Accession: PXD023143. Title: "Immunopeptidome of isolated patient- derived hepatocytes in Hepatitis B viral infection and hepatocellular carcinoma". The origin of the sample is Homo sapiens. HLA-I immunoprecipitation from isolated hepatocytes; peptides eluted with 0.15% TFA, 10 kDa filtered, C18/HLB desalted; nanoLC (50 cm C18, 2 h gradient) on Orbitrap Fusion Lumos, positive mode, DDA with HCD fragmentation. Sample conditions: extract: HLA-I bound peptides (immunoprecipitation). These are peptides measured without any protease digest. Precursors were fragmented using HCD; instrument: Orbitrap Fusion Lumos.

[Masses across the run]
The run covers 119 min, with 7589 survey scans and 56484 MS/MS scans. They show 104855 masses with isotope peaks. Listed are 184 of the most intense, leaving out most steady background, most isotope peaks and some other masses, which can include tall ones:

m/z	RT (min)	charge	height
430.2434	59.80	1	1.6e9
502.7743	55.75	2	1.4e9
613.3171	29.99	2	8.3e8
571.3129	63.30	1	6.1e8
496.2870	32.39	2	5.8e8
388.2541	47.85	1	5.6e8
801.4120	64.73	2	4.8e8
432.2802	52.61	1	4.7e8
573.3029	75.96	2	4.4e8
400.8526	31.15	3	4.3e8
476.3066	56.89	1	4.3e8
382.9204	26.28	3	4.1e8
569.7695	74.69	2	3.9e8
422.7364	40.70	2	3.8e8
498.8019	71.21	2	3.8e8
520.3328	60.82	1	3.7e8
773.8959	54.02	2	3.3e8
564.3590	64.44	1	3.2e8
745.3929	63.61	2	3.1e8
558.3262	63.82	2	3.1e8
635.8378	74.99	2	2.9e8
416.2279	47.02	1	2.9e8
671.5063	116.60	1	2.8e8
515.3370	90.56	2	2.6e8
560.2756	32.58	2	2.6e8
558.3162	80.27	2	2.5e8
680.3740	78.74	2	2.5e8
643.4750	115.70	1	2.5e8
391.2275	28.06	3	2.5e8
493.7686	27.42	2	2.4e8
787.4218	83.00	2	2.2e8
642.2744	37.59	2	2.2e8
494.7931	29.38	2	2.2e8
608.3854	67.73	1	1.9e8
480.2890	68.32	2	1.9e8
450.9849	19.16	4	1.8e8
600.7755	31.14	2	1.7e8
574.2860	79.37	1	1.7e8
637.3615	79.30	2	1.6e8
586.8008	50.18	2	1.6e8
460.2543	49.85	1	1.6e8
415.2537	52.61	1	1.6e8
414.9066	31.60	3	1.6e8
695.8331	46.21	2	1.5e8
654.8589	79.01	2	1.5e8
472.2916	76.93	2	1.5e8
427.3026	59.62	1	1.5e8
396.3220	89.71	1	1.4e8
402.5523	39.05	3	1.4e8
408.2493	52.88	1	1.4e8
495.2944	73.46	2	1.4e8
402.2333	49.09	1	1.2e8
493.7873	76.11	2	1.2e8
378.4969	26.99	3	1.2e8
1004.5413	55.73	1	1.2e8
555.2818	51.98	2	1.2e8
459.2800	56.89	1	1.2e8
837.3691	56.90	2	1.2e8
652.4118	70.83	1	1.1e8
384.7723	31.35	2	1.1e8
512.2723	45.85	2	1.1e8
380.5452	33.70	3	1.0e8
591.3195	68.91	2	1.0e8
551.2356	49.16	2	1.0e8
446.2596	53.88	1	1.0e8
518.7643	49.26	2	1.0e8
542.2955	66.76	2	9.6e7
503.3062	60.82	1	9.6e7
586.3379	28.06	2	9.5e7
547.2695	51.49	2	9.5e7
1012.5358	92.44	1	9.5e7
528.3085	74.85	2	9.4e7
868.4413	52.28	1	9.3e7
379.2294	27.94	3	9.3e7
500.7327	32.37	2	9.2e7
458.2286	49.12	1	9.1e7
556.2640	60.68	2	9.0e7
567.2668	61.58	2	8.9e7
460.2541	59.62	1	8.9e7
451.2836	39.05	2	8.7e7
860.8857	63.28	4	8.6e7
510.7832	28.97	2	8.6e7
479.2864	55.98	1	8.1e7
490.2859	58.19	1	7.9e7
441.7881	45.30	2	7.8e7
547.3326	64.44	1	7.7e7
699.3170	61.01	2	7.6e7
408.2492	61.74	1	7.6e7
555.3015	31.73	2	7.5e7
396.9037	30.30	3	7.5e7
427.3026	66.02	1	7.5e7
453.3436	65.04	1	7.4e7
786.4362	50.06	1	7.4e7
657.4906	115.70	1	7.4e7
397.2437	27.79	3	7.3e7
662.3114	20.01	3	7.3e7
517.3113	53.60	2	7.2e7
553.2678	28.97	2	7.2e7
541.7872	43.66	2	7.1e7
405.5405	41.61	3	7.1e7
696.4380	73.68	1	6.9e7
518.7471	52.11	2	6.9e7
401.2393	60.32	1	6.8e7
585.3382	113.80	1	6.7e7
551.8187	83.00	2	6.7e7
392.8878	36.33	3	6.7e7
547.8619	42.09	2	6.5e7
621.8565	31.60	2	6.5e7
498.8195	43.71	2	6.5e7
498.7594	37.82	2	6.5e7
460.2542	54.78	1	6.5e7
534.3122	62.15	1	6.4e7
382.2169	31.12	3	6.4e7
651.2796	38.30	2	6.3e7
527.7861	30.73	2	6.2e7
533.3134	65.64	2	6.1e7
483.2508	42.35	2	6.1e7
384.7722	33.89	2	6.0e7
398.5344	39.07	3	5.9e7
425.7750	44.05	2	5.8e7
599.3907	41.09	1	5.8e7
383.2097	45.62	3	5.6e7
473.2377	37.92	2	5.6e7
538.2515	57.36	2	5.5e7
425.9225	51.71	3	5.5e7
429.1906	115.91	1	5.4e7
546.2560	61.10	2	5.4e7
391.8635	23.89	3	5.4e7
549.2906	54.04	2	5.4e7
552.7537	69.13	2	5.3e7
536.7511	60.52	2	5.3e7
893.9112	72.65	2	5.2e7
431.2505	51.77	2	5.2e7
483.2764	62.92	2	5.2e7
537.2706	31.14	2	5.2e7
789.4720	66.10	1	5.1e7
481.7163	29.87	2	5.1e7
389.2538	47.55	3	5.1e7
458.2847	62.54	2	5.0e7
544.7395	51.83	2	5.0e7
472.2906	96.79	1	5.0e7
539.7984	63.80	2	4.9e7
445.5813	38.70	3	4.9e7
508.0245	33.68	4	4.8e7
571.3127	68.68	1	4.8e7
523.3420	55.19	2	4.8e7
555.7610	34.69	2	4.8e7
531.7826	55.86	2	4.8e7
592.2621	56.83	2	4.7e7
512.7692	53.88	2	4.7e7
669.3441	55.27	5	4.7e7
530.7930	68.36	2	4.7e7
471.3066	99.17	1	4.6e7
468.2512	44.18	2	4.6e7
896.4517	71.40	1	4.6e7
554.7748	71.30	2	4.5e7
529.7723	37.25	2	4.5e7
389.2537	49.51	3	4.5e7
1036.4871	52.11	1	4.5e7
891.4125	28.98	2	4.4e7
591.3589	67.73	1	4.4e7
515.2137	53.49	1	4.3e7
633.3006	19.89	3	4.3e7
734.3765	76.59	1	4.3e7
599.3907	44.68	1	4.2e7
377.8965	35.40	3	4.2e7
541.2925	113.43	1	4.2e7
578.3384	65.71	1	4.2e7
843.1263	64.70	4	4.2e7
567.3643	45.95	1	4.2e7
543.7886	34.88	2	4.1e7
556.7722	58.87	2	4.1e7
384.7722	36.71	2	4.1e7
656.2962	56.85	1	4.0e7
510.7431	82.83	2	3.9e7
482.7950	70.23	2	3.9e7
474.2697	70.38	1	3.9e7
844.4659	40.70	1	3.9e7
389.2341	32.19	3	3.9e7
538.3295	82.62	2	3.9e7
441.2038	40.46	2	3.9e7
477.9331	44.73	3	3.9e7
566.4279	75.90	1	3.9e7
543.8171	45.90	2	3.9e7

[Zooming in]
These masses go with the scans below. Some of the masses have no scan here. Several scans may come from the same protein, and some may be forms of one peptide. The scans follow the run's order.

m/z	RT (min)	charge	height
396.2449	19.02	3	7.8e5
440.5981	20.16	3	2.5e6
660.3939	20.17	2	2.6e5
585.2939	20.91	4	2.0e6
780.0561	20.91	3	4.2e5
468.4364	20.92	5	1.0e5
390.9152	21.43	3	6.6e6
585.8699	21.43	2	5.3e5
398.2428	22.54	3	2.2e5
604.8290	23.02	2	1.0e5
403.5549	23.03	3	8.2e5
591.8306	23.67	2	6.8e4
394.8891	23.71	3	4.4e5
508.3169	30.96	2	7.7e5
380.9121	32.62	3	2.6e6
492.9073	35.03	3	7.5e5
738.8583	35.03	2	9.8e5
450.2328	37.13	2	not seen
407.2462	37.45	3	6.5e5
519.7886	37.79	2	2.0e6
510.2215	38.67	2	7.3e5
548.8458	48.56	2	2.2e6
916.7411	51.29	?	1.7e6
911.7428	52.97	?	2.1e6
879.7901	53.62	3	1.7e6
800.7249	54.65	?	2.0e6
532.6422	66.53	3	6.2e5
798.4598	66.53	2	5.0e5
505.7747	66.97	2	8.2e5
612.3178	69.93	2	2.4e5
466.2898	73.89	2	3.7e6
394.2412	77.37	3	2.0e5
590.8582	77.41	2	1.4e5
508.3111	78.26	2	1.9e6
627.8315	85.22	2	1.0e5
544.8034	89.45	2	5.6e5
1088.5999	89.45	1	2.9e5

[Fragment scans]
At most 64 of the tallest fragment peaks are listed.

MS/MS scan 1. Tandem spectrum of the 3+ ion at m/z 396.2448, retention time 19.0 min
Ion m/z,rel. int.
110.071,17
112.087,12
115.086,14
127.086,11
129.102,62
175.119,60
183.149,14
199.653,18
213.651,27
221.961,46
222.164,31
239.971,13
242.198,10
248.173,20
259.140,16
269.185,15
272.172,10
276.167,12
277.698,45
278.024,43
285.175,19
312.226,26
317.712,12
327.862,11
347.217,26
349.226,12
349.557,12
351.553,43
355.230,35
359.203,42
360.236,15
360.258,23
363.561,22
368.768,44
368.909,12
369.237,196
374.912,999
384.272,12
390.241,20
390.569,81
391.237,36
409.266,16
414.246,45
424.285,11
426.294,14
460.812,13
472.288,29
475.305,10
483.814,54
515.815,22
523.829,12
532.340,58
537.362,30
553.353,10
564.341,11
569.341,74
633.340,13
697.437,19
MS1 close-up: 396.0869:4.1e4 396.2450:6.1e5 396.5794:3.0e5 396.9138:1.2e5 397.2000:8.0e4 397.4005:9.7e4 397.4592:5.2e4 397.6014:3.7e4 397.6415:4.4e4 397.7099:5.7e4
Peptide call: RIRKPLM[+15.9949]TR, confident, 99%
Marked peaks: y1 175.119 | y2 276.167 | y5 633.340 | y8++ 515.815 | b3 426.294 | b3++ 213.651 | b4++ 277.698 | y2-NH3 259.140 | y3-CH4SO 359.203 | y4-CH4SO 472.288 | y5-CH4SO 569.341 | y6-CH4SO 697.437 | y8-CH4SO++ 483.814 | b2-NH3++ 127.086 | b3-NH3 409.266 | b4-NH3 537.362 | b4-NH3++ 269.185 | b5-NH3++ 317.712 | a2 242.198 | precursor-CH4SO+++ 374.912 | precursor-H2O+++ 390.241 | precursor-NH3+++ 390.569 | Imm-R-NH3 112.087

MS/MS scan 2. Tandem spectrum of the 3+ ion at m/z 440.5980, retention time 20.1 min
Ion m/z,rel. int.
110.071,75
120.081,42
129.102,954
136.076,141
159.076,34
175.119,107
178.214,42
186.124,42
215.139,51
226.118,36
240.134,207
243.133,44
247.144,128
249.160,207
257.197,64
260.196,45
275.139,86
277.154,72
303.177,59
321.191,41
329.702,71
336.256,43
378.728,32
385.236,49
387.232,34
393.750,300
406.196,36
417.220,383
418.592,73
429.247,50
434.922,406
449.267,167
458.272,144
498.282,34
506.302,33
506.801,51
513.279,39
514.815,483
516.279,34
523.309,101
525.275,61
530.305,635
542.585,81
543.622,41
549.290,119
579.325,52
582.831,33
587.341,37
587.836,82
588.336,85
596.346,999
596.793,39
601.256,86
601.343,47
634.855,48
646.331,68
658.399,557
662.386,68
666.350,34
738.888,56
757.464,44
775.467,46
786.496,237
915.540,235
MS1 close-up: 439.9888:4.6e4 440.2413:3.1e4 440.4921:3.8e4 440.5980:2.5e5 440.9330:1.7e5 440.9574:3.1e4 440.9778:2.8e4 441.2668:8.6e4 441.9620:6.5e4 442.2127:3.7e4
Peptide call: KYLEKKINQR, confident, 99%
Marked peaks: y1 175.119 | y2 303.177 | y3 417.220 | y4 530.305 | y5 658.399 | y5++ 329.702 | y6 786.496 | y6++ 393.750 | y7 915.540 | y7++ 458.272 | y8++ 514.815 | y9++ 596.346 | b5 662.386 | y4-NH3 513.279 | y5-NH3++ 321.191 | y6-NH3++ 385.236 | y7-H2O++ 449.267 | y8-NH3++ 506.302 | y9-H2O++ 587.341 | y9-NH3++ 587.836 | b2-NH3 275.139 | b4-H2O 516.279 | precursor-NH3+++ 434.922 | int(LE-CO) 215.139 | int(LE) 243.133 | int(YL-CO) 249.160 | int(KK) 257.197 | int(YL) 277.154 | int(YLE) 406.196 | Imm-Y 136.076 | y9-NH3++ M+1 588.336

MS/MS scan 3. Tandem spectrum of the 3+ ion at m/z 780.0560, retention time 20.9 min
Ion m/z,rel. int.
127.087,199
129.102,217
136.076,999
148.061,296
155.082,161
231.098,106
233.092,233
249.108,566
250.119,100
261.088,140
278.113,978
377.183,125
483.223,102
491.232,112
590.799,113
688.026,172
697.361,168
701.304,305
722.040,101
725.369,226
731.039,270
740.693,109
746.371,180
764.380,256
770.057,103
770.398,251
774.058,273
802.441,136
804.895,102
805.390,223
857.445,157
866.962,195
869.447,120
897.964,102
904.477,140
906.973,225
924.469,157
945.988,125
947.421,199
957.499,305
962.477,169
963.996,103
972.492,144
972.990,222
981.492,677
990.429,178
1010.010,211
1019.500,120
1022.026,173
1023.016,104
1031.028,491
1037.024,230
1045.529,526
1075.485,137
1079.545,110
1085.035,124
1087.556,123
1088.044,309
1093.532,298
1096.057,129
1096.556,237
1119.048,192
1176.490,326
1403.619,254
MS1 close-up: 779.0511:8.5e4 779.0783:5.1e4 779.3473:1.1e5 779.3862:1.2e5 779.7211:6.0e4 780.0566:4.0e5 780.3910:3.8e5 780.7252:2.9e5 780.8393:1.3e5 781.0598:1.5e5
Peptide call: YNVNDEKAKEKDKKAEGAATE, confident, 99%
Marked peaks: y1 148.061 | y2 249.108 | y9 904.477 | y10 1019.500 | y15++ 802.441 | y16++ 866.962 | y17++ 924.469 | y18++ 981.492 | y19++ 1031.028 | y20++ 1088.044 | b2 278.113 | b3 377.183 | b16++ 945.988 | b18++ 1010.010 | b19++ 1045.529 | b20++ 1096.057 | y2-H2O 231.098 | y18-H2O++ 972.492 | y18-NH3++ 972.990 | y19-H2O++ 1022.026 | y20-NH3++ 1079.545 | b2-NH3 261.088 | b19-NH3++ 1037.024 | a2 250.119 | precursor-H2O+++ 774.058 | Imm-Y 136.076 | b20++ M+1 1096.556

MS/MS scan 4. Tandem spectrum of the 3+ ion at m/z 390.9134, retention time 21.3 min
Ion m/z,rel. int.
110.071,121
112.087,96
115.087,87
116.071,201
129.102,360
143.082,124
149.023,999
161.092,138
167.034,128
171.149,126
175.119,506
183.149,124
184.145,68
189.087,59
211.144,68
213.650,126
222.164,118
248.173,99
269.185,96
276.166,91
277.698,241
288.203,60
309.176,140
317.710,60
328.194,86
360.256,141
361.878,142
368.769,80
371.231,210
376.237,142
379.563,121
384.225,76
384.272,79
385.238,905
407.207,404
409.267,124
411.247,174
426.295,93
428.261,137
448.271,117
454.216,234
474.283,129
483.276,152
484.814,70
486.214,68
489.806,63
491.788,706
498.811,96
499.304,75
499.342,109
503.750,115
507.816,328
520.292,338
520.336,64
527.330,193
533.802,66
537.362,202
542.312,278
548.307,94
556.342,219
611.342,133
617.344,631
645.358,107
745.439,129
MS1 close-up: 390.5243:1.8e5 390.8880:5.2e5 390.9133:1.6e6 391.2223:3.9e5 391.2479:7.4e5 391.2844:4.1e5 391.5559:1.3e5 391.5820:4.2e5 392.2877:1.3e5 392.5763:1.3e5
Relative to scan 1, this peptide measures about 15.99 Da lighter. The peaks in common include that scan's b3, b3++, b4++, y1 and y2. Shifted by that mass, divided by the ion's charge: that scan's y5 to 617.344, y8++ to 507.816.
Peptide call: RIRKPLMTR, confident, 99%
Marked peaks: y1 175.119 | y2 276.166 | y3 407.207 | y4 520.292 | y5 617.344 | y5++ 309.176 | y6 745.439 | y8++ 507.816 | b3 426.295 | b3++ 213.650 | b4++ 277.698 | b8++ 498.811 | y8-NH3++ 499.304 | b3-NH3 409.267 | b4-NH3 537.362 | b4-NH3++ 269.185 | b5-NH3++ 317.710 | b8-H2O++ 489.806 | precursor-NH3+++ 385.238 | Imm-R-NH3 112.087

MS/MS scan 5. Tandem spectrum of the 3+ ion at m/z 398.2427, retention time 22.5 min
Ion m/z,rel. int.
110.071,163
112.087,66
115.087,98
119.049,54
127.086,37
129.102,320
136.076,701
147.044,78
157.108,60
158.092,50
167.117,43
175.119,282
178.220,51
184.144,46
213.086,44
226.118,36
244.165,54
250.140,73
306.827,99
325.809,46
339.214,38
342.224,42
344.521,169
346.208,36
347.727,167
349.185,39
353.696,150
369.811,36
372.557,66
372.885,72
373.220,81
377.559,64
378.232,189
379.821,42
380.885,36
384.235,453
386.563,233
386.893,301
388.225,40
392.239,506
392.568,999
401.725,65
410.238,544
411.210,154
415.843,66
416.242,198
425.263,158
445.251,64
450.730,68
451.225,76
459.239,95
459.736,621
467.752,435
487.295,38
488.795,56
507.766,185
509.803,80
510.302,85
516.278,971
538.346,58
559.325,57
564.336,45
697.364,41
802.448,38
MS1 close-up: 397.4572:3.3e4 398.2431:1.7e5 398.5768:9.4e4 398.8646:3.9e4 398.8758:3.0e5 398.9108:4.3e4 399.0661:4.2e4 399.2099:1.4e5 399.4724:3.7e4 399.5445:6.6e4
Peptide call: RARDRLHLR, confident, 98%
Marked peaks: y1 175.119 | y3 425.263 | y4 538.346 | y5++ 347.727 | y8+++ 346.208 | b4++ 250.140 | b8++ 509.803 | y1-H2O 157.108 | y1-NH3 158.092 | y5-NH3++ 339.214 | y8-NH3++ 510.302 | precursor-H2O+++ 392.239 | precursor-NH3+++ 392.568 | Imm-H 110.071 | Imm-R-NH3 112.087

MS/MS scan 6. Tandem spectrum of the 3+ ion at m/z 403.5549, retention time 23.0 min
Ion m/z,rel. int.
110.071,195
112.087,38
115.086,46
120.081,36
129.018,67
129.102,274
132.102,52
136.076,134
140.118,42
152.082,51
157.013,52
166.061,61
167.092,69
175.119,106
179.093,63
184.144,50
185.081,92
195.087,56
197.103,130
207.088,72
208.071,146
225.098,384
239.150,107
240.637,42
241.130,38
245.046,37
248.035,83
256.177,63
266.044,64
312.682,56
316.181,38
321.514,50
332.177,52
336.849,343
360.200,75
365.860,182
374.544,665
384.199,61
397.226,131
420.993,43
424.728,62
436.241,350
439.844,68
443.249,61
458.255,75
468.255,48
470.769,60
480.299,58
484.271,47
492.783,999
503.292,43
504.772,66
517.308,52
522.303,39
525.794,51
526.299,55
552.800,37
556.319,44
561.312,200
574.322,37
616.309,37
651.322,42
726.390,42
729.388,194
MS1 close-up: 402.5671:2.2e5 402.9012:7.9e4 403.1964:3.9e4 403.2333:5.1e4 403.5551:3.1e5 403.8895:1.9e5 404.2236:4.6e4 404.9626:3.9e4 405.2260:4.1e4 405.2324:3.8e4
Peptide call: SHVRPDRQTL, confident, 99%
Marked peaks: y1 132.102 | y4 517.308 | y6 729.388 | y7++ 443.249 | y8++ 492.783 | y9++ 561.312 | y9+++ 374.544 | b2 225.098 | b4++ 240.637 | b7++ 424.728 | y8-NH3++ 484.271 | y9-NH3++ 552.800 | b2-H2O 207.088 | a2 197.103 | int(VRPD) 468.255 | Imm-H 110.071 | Imm-R-NH3 112.087

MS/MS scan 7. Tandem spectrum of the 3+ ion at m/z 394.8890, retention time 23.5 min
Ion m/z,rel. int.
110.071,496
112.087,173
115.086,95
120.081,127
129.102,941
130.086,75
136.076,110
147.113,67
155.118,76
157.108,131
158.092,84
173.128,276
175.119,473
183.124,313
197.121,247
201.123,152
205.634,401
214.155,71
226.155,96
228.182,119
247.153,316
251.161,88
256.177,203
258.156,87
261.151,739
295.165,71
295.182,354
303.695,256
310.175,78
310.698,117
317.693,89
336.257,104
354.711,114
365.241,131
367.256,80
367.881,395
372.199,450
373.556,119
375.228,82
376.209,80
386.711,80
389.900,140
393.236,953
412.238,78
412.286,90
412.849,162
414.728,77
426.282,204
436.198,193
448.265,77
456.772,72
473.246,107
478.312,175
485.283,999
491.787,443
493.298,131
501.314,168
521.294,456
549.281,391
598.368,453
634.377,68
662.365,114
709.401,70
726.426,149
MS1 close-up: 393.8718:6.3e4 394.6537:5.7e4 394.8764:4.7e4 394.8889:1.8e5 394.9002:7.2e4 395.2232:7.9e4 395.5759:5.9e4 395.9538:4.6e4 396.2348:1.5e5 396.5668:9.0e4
Peptide call: RVHQILNM[+15.9949]R, confident, 99%
Marked peaks: y1 175.119 | y3 436.198 | y4 549.281 | y5 662.365 | b2 256.177 | b3 393.236 | b3++ 197.121 | b4 521.294 | b4++ 261.151 | b5 634.377 | b5++ 317.693 | y1-H2O 157.108 | y1-NH3 158.092 | y2-CH4SO 258.156 | y3-CH4SO 372.199 | y4-CH4SO 485.283 | y5-CH4SO 598.368 | y6-CH4SO 726.426 | b2-NH3++ 120.081 | b3-H2O 375.228 | b3-NH3 376.209 | a2 228.182 | a3 365.241 | a4 493.298 | precursor-CH4SO+++ 373.556 | Imm-H 110.071 | Imm-R-NH3 112.087

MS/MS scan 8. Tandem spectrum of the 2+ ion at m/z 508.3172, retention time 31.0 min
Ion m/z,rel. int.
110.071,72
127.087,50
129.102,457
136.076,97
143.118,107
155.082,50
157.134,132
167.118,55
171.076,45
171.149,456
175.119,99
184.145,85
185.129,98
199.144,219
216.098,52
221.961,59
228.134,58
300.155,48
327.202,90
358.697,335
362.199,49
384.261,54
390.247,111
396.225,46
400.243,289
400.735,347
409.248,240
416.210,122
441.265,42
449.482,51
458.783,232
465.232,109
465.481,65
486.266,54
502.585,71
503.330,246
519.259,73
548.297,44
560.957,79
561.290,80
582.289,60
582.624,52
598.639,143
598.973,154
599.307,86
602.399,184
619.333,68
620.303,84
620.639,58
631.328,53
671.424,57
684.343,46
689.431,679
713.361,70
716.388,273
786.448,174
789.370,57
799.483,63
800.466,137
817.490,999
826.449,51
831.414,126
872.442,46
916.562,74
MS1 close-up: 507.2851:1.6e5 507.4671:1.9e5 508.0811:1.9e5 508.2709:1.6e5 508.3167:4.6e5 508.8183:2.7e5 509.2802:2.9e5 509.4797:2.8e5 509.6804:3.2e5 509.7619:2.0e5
Peptide call: VVQSVLSKR, confident, 99%
Marked peaks: y1 175.119 | y3 390.247 | y4 503.330 | y5 602.399 | y6 689.431 | y7 817.490 | y7++ 409.248 | y8 916.562 | y8++ 458.783 | b2 199.144 | b3 327.202 | y6-H2O 671.424 | y7-H2O 799.483 | y7-NH3 800.466 | y7-H2O++ 400.243 | y7-NH3++ 400.735 | b4-H2O 396.225 | a2 171.149 | int(QS) 216.098 | int(VQ) 228.134

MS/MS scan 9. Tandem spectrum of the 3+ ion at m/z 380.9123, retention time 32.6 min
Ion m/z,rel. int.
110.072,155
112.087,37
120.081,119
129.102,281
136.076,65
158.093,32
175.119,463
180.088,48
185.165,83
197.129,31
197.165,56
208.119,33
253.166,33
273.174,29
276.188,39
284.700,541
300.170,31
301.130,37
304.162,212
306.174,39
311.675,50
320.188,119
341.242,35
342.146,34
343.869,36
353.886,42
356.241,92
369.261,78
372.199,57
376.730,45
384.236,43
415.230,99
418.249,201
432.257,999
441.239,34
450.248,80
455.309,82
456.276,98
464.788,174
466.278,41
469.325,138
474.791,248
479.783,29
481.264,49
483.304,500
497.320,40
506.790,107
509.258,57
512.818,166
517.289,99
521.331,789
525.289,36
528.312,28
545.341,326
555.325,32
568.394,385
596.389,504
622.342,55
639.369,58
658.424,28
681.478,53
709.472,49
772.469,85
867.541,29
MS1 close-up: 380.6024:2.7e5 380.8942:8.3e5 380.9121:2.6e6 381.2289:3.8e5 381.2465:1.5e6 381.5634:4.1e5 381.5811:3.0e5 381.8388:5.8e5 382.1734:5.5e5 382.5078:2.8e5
Peptide call: VLRNIIKER, confident, 99%
Marked peaks: y1 175.119 | y2 304.162 | y3 432.257 | y4 545.341 | y4++ 273.174 | y5 658.424 | y6 772.469 | y7++ 464.788 | y8++ 521.331 | b3 369.261 | b4 483.304 | b5 596.389 | b6 709.472 | y1-NH3 158.093 | y3-NH3 415.230 | y3-NH3++ 208.119 | y4-NH3 528.312 | y7-NH3++ 456.276 | y8-NH3++ 512.818 | b4-NH3 466.278 | a2 185.165 | a4 455.309 | a5 568.394 | a6 681.478 | int(LRN) 384.236 | int(LRNI) 497.320 | Imm-R-NH3 112.087
Likely co-fragmented peptide: RTNHIGWVR/3 at m/z 380.21, with b3 372.199 | b4 509.258 | y4 517.289 | b5 622.342

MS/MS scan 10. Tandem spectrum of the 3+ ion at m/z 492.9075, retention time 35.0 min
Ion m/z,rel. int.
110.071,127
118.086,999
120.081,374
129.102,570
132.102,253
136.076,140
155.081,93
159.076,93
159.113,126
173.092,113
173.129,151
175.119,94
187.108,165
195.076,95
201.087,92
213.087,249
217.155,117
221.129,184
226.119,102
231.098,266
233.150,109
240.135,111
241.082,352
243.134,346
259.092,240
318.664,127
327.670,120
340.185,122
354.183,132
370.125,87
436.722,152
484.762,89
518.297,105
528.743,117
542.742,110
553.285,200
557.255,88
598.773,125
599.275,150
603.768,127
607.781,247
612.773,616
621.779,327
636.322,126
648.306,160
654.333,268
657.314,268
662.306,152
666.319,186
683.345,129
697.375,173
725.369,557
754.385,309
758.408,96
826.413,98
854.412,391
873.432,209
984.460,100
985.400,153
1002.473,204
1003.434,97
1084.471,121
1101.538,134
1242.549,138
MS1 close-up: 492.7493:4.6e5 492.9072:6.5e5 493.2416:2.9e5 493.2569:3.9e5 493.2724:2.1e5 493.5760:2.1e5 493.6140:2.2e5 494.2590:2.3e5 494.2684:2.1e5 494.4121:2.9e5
Peptide call: EEEDKKEDVGTVV, probable, 90%
Marked peaks: y1 118.086 | y2 217.155 | b2 259.092 | b8 1003.434 | b2-H2O 241.082 | b3-H2O 370.125 | b8-H2O 985.400 | b9-H2O 1084.471 | b9-H2O++ 542.742 | b11-H2O 1242.549 | b11-H2O++ 621.779 | a2 231.098

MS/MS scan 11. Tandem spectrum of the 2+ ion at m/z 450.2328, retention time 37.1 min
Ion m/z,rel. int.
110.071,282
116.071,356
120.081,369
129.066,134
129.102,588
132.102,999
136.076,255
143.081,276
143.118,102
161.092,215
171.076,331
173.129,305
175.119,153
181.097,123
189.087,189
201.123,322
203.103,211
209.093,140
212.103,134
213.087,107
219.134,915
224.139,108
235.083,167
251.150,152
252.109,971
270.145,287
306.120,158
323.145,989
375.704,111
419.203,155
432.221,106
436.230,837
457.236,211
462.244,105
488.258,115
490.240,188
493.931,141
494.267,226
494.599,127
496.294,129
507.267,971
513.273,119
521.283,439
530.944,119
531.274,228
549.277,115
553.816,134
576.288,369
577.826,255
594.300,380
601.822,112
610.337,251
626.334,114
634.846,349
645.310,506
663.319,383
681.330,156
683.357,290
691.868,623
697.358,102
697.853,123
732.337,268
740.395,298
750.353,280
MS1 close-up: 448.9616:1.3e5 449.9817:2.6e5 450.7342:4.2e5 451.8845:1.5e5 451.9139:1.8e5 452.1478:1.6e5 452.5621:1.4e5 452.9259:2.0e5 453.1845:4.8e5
Peptide call: NHALASSSL, confident, 99%
Marked peaks: y1 132.102 | y2 219.134 | b2 252.109 | b3 323.145 | b4 436.230 | b5 507.267 | b6 594.300 | b7 681.330 | y2-H2O 201.123 | b2-NH3 235.083 | b3-NH3 306.120 | b4-NH3 419.203 | b5-NH3 490.240 | b6-H2O 576.288 | b7-H2O 663.319 | b8-H2O 750.353 | Imm-H 110.071

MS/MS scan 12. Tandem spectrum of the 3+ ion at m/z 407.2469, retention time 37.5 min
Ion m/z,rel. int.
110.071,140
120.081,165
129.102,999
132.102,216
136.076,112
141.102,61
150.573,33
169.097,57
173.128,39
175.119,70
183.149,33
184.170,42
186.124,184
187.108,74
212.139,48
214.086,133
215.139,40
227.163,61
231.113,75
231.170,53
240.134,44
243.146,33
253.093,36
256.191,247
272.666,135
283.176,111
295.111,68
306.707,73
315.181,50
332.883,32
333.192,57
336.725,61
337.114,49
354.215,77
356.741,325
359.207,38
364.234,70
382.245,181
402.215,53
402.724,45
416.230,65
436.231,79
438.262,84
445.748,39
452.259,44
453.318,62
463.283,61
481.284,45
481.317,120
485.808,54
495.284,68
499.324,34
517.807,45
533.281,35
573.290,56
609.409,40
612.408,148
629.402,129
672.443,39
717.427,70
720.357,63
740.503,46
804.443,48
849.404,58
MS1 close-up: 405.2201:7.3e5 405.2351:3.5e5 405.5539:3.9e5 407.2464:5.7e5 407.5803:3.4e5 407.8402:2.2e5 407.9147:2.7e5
Peptide call: GKFM[+15.9949]KPGKVVL, confident, 99%
Marked peaks: y1 132.102 | y2 231.170 | y6 612.408 | y6++ 306.707 | y7 740.503 | y9++ 517.807 | b2 186.124 | b3 333.192 | b8++ 445.748 | b9++ 495.284 | y9-CH4SO++ 485.808 | b2-NH3 169.097 | b3-H2O 315.181 | b4-CH4SO 416.230 | int(KPG) 283.176 | int(PGKV) 382.245 | Imm-F 120.081

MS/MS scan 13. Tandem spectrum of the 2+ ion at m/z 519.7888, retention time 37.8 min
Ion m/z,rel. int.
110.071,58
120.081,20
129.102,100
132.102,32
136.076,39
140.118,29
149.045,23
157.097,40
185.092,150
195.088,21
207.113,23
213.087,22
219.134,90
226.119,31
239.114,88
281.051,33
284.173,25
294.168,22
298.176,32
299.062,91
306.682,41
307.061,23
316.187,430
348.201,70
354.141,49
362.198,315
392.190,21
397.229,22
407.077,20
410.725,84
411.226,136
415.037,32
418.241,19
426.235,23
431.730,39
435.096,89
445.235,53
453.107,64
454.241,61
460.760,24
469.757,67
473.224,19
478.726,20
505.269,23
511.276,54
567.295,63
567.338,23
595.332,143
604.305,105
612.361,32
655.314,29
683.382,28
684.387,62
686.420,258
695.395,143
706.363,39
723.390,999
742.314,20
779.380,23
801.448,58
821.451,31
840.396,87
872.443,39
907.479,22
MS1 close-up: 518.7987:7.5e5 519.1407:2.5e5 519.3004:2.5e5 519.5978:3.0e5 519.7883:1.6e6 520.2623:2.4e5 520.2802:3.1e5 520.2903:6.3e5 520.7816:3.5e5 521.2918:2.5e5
Peptide call: HRSTLQPSL, confident, 99%
Marked peaks: y1 132.102 | y2 219.134 | y3 316.187 | b2 294.168 | b5 595.332 | b6 723.390 | b6++ 362.198 | b7++ 410.725 | b8 907.479 | b8++ 454.241 | y3-H2O 298.176 | y4-H2O 426.235 | b6-NH3 706.363 | b8-H2O++ 445.235 | a5 567.338 | a6 695.395 | precursor-NH3++ 511.276 | int(PS-CO) 157.097 | int(PS) 185.092 | int(QP) 226.119 | Imm-H 110.071

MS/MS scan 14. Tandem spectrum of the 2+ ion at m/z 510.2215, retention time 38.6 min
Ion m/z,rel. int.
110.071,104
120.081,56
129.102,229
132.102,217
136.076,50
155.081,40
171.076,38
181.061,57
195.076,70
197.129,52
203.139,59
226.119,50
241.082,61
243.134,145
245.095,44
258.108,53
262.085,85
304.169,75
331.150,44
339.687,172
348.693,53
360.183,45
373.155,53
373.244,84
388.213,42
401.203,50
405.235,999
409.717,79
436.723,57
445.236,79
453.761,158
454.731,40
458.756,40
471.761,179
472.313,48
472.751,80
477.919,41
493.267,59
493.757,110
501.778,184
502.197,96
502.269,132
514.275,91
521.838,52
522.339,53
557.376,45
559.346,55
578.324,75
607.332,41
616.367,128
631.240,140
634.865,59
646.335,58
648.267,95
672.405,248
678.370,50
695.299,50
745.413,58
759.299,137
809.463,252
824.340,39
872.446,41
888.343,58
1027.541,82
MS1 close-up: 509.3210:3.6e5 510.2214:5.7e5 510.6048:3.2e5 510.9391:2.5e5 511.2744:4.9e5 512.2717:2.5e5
Peptide call: M[+15.9949]PQEEQEL, probable, 90%
Marked peaks: y1 132.102 | b2 245.095 | b3 373.155 | b4 502.197 | b5 631.240 | b6 759.299 | b7 888.343 | y2-H2O 243.134 | b6-CH4SO 695.299 | b7-CH4SO 824.340

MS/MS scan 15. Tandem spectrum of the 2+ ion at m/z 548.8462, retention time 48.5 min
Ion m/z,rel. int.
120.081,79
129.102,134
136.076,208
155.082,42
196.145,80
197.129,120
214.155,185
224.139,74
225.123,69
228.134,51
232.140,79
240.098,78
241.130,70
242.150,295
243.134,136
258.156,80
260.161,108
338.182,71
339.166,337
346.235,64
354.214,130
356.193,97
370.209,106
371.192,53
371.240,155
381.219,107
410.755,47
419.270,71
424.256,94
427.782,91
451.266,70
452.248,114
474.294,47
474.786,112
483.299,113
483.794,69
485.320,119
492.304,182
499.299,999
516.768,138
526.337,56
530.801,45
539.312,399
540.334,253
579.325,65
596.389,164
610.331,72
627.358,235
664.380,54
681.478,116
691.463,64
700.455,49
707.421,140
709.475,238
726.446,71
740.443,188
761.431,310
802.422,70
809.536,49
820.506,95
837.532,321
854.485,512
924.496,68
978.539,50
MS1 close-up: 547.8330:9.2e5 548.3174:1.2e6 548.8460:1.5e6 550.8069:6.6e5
Peptide call: TRIPKIQQL, confident, 99%
Marked peaks: y2 260.161 | y6 726.446 | b2 258.156 | b3 371.240 | b5 596.389 | b6 709.475 | b7 837.532 | b7++ 419.270 | b8++ 483.299 | y2-H2O 242.150 | y2-NH3 243.134 | y3-H2O 370.209 | y3-NH3 371.192 | b2-NH3 241.130 | b3-NH3 354.214 | b4-NH3 451.266 | b6-H2O 691.463 | b6-H2O++ 346.235 | b7-NH3 820.506 | b7-NH3++ 410.755 | b8-H2O++ 474.294 | b8-NH3++ 474.786 | a6 681.478 | a7 809.536 | precursor-NH3++ 540.334

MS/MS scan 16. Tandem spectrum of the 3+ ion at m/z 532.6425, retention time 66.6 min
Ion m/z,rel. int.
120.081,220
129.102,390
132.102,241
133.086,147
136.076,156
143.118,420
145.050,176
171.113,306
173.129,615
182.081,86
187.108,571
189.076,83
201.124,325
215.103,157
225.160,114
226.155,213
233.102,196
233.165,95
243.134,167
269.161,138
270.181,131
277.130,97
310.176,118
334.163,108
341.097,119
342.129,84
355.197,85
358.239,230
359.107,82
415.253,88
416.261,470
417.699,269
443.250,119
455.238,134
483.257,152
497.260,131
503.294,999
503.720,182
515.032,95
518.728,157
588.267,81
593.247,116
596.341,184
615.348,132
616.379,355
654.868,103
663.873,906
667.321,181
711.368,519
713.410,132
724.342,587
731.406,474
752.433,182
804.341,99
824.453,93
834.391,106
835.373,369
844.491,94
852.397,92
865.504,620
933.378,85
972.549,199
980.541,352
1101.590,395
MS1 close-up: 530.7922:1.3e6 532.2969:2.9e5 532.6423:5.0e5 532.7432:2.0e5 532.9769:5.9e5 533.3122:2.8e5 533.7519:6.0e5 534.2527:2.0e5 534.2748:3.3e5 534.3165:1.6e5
Peptide call: GLVPKEGALDLSGLRA, confident, 99%
Marked peaks: y4 416.261 | y5 503.294 | y6 616.379 | y7 731.406 | y8 844.491 | y10 972.549 | y11 1101.590 | y12++ 615.348 | y13++ 663.873 | y14++ 713.410 | b2 171.113 | b3 270.181 | b8 752.433 | b10 980.541 | y13-H2O++ 654.868 | a2 143.118 | int(LS-CO) 173.129 | int(LS) 201.124 | int(PK) 226.155 | int(PKE) 355.197 | int(PKEGA) 483.257 | int(PKEGAL) 596.341

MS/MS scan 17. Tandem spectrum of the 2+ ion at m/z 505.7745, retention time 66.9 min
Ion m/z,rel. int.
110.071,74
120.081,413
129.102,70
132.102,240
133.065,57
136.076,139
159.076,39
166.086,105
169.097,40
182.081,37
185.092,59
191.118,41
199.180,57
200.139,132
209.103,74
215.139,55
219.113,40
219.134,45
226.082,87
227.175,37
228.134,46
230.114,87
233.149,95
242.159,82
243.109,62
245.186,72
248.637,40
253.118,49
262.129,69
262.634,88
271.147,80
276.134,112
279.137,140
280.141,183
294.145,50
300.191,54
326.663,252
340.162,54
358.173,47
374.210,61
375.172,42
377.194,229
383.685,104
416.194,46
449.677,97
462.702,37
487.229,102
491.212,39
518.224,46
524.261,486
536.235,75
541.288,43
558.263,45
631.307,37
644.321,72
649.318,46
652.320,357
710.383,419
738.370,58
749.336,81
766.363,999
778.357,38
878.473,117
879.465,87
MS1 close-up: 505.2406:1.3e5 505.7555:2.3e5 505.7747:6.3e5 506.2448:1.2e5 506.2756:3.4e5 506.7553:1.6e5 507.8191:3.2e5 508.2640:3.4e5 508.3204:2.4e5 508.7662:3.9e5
Peptide call: HAAPFQNIL, confident, 99%
Marked peaks: y1 132.102 | y2 245.186 | b2 209.103 | b3 280.141 | b4 377.194 | b5 524.261 | b5++ 262.634 | b6 652.320 | b6++ 326.663 | b7 766.363 | b7++ 383.685 | y2-H2O 227.175 | b3-H2O 262.129 | b7-NH3 749.336 | b7-NH3++ 375.172 | a7 738.370 | int(AP) 169.097 | int(NI-CO) 200.139 | int(NI) 228.134 | int(QN) 243.109 | int(FQ) 276.134 | int(PFQN) 487.229 | Imm-H 110.071 | Imm-F 120.081

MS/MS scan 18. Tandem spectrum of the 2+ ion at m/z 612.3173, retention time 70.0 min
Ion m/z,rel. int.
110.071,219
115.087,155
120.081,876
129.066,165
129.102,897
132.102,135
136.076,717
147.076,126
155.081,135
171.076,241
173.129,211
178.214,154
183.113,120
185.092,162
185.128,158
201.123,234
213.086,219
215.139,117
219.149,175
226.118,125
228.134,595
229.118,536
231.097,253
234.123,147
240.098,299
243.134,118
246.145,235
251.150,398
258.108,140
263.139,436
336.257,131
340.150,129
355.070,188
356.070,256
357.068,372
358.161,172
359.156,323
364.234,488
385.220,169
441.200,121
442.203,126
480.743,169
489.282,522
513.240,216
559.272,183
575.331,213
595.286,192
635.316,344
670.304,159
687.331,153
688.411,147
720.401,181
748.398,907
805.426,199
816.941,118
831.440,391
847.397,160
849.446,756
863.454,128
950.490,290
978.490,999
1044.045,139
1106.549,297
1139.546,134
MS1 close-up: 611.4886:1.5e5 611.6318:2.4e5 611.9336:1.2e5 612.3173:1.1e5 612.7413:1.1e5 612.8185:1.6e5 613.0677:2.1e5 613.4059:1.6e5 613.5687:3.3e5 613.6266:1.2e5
Peptide call: DIRSYLTEQV, confident, 99%
Marked peaks: y2 246.145 | b2 229.118 | b3 385.220 | b5 635.316 | b6 748.398 | b7 849.446 | b8 978.490 | b9 1106.549 | y2-H2O 228.134 | y3-NH3 358.161 | b7-H2O 831.440 | b8-H2O++ 480.743 | a2 201.123 | a6 720.401 | a8 950.490 | int(TEQ) 359.156 | Imm-Y 136.076

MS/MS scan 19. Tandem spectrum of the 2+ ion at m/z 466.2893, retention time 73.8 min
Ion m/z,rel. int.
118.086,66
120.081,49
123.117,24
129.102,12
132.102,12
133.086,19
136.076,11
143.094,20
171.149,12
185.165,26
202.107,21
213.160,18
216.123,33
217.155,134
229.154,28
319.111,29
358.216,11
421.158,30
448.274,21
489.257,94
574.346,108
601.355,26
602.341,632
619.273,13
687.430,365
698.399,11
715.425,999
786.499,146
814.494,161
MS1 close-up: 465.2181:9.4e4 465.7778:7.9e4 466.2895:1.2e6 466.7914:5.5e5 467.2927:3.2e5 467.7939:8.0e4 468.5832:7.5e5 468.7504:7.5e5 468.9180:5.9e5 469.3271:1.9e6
Peptide call: RAFGGILVV, probable, 90%
Marked peaks: y1 118.086 | y2 217.155 | b5 489.257 | b6 602.341 | b7 715.425 | b7++ 358.216 | b8 814.494 | b7-NH3 698.399 | a6 574.346 | a7 687.430 | a8 786.499 | int(LV-CO) 185.165 | int(LV) 213.160 | Imm-F 120.081

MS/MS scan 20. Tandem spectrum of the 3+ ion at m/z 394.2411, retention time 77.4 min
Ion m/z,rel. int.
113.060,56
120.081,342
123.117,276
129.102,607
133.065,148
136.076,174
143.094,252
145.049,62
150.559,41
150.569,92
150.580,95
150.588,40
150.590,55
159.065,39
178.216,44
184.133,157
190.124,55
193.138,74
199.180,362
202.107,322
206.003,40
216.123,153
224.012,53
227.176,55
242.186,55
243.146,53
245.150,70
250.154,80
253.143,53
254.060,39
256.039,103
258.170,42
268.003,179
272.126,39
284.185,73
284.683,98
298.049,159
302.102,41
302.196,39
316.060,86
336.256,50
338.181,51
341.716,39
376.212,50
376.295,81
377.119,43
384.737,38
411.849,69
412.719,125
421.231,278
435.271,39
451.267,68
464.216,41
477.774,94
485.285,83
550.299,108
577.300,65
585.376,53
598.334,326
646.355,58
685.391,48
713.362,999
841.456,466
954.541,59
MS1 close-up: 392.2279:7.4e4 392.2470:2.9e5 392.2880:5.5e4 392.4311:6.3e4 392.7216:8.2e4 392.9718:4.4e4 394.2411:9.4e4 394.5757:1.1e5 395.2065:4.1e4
Peptide call: LLLKDFLRY, confident, 99%
Marked peaks: y2 338.181 | y3 451.267 | y4 598.334 | y5 713.362 | y6 841.456 | y6++ 421.231 | y7 954.541 | y7++ 477.774 | b2 227.176 | y6-NH3++ 412.719 | a2 199.180 | int(LK) 242.186 | Imm-F 120.081 | Imm-Y 136.076

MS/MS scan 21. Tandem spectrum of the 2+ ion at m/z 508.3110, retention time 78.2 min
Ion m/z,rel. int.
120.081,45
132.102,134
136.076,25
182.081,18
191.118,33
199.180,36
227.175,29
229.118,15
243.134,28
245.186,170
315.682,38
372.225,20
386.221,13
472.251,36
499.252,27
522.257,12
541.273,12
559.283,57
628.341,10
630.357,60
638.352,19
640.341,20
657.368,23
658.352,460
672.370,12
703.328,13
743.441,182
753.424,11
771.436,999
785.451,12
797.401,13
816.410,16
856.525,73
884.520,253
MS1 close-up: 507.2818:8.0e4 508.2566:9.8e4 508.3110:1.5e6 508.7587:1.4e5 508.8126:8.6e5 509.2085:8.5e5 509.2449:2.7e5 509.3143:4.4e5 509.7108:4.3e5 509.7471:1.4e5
Peptide call: SRLDSVLLL, probable, 90%; else TKQNSVLLL, unlikely, 5%
Marked peaks for the first candidate: y1 132.102 | y2 245.186 | b4 472.251 | b5 559.283 | b6 658.352 | b7 771.436 | b7++ 386.221 | b8 884.520 | y2-H2O 227.175 | b5-H2O 541.273 | b6-H2O 640.341 | b7-H2O 753.424 | a6 630.357 | a7 743.441 | a8 856.525 | int(LD) 229.118

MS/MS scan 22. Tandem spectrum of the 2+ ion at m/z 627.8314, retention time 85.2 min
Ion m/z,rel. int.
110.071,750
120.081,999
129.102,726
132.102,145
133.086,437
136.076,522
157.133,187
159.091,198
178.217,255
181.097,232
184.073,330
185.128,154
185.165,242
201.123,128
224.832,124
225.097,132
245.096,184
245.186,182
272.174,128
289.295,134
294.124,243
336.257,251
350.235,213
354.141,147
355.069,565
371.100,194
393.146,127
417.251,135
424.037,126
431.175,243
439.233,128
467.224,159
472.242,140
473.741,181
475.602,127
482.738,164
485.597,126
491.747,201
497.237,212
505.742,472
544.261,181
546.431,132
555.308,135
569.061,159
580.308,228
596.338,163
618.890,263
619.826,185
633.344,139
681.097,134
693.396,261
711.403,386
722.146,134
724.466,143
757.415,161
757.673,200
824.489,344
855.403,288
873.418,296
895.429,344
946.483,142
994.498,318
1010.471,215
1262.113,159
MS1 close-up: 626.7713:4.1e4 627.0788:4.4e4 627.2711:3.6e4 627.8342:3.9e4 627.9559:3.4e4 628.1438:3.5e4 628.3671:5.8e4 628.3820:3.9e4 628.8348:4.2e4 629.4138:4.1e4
Peptide call: M[+15.9949]PWILTDHIL, confident, 99%
Marked peaks: y1 132.102 | y2 245.186 | y6 711.403 | y7 824.489 | b2 245.096 | b3 431.175 | b4 544.261 | b7 873.418 | b8 1010.471 | b8++ 505.742 | y5-H2O 580.308 | y6-H2O 693.396 | b2-CH4SO 181.097 | b7-H2O 855.403 | b8-CH4SO 946.483 | int(TDH) 354.141 | int(LTDH) 467.224 | Imm-H 110.071 | Imm-W 159.091

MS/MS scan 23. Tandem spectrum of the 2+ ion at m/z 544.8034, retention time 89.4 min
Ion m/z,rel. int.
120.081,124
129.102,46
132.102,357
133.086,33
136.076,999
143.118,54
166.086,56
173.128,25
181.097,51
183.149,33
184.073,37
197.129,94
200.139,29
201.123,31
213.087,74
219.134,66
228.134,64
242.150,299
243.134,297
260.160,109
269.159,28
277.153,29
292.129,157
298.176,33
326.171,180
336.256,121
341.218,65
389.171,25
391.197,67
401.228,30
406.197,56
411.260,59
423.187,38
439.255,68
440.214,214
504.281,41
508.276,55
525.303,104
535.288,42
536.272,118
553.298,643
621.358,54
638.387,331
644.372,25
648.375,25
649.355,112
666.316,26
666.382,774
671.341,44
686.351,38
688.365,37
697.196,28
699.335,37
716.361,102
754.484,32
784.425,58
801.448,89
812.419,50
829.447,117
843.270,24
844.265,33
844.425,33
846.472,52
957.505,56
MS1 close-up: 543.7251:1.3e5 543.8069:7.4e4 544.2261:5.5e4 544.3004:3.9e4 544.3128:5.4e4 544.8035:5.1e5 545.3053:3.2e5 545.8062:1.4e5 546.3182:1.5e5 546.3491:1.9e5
Peptide call: LPDINIYQL, confident, 99%
Marked peaks: y1 132.102 | y2 260.160 | b3 326.171 | b4 439.255 | b5 553.298 | b6 666.382 | b7 829.447 | b8 957.505 | y2-H2O 242.150 | y2-NH3 243.134 | y3-NH3 406.197 | b5-H2O 535.288 | b5-NH3 536.272 | b6-H2O 648.375 | b6-NH3 649.355 | b7-NH3 812.419 | a2 183.149 | a3 298.176 | a4 411.260 | a5 525.303 | a6 638.387 | a7 801.448 | int(IN-CO) 200.139 | int(PD) 213.087 | int(IN) 228.134 | int(IY) 277.153 | int(YQ) 292.129 | int(INI) 341.218 | int(NIY) 391.197 | int(PDIN) 440.214 | int(INIY) 504.281 | int(PDINIY) 716.361 | Imm-Y 136.076

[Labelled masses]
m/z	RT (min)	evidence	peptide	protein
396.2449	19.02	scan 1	RIRKPLM[+15.9949]TR	FMO5
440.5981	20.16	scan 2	KYLEKKINQR	FMO5
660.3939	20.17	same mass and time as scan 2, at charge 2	KYLEKKINQR	FMO5
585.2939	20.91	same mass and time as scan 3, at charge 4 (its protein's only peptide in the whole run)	YNVNDEKAKEKDKKAEGAATE	BASP1 (rests on one peptide)
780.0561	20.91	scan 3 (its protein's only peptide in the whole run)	YNVNDEKAKEKDKKAEGAATE	BASP1 (rests on one peptide)
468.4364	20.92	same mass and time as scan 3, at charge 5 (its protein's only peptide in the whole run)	YNVNDEKAKEKDKKAEGAATE	BASP1 (rests on one peptide)
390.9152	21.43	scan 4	RIRKPLMTR	FMO5
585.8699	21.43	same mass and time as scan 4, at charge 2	RIRKPLMTR	FMO5
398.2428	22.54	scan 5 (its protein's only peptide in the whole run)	RARDRLHLR	SNURF (rests on one peptide)
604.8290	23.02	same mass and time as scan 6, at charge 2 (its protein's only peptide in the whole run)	SHVRPDRQTL	DDX42 (rests on one peptide)
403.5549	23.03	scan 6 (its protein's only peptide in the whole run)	SHVRPDRQTL	DDX42 (rests on one peptide)
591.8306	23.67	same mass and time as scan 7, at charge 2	RVHQILNM[+15.9949]R	CTNNBL1
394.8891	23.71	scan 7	RVHQILNM[+15.9949]R	CTNNBL1
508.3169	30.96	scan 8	VVQSVLSKR	ZNF618
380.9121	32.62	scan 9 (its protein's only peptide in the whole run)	VLRNIIKER	CYP20A1 (rests on one peptide)
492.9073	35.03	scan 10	EEEDKKEDVGTVV	HSPA5
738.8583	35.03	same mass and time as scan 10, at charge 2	EEEDKKEDVGTVV	HSPA5
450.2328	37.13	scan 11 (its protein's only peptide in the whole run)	NHALASSSL	CD200R1 (rests on one peptide)
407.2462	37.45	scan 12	GKFM[+15.9949]KPGKVVL	RPL27
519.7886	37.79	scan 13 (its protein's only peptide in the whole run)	HRSTLQPSL	PXMP4 (rests on one peptide)
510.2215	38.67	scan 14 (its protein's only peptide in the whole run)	M[+15.9949]PQEEQEL	BRD2 (rests on one peptide)
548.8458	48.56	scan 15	TRIPKIQQL	HSPA5
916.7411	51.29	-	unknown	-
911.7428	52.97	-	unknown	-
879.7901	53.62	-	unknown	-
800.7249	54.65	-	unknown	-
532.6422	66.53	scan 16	GLVPKEGALDLSGLRA	PCK2
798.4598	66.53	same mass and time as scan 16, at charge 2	GLVPKEGALDLSGLRA	PCK2
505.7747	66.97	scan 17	HAAPFQNIL	CYFIP1 (or a close relative)
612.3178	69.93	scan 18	DIRSYLTEQV	PCK2
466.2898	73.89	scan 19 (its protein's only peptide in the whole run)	RAFGGILVV	TPCN2 (rests on one peptide)
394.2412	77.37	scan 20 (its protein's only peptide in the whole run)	LLLKDFLRY	KALRN (rests on one peptide)
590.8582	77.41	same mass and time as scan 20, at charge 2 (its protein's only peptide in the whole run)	LLLKDFLRY	KALRN (rests on one peptide)
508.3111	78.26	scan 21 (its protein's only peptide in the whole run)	SRLDSVLLL	EXOSC2 (rests on one peptide)
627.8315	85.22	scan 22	M[+15.9949]PWILTDHIL	CYFIP1 (or a close relative)
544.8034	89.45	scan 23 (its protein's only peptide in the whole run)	LPDINIYQL	SMYD3 (rests on one peptide)
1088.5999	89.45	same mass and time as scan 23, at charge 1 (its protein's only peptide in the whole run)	LPDINIYQL	SMYD3 (rests on one peptide)

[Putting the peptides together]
- Scans 1, 2 and 4: 2 peptides of Flavin-containing monooxygenase 5 (FMO5, P49326). These scans cover residues 255-264 and 494-502 of its 533 residues.
- Scans 10 and 15: 2 peptides of Endoplasmic reticulum chaperone BiP (HSPA5, P11021). These scans cover residues 19-31 and 366-374 of its 654 residues.
- Scans 16 and 18: 2 peptides of Phosphoenolpyruvate carboxykinase [GTP], mitochondrial (PCK2, Q16822). These scans cover residues 574-589 and 609-618 of its 640 residues.
- Scans 17 and 22: 2 peptides of Cytoplasmic FMR1-interacting protein 1 (CYFIP1, Q7L576). These scans cover residues 644-653 and 1024-1032 of its 1253 residues. Each could also come from a close relative.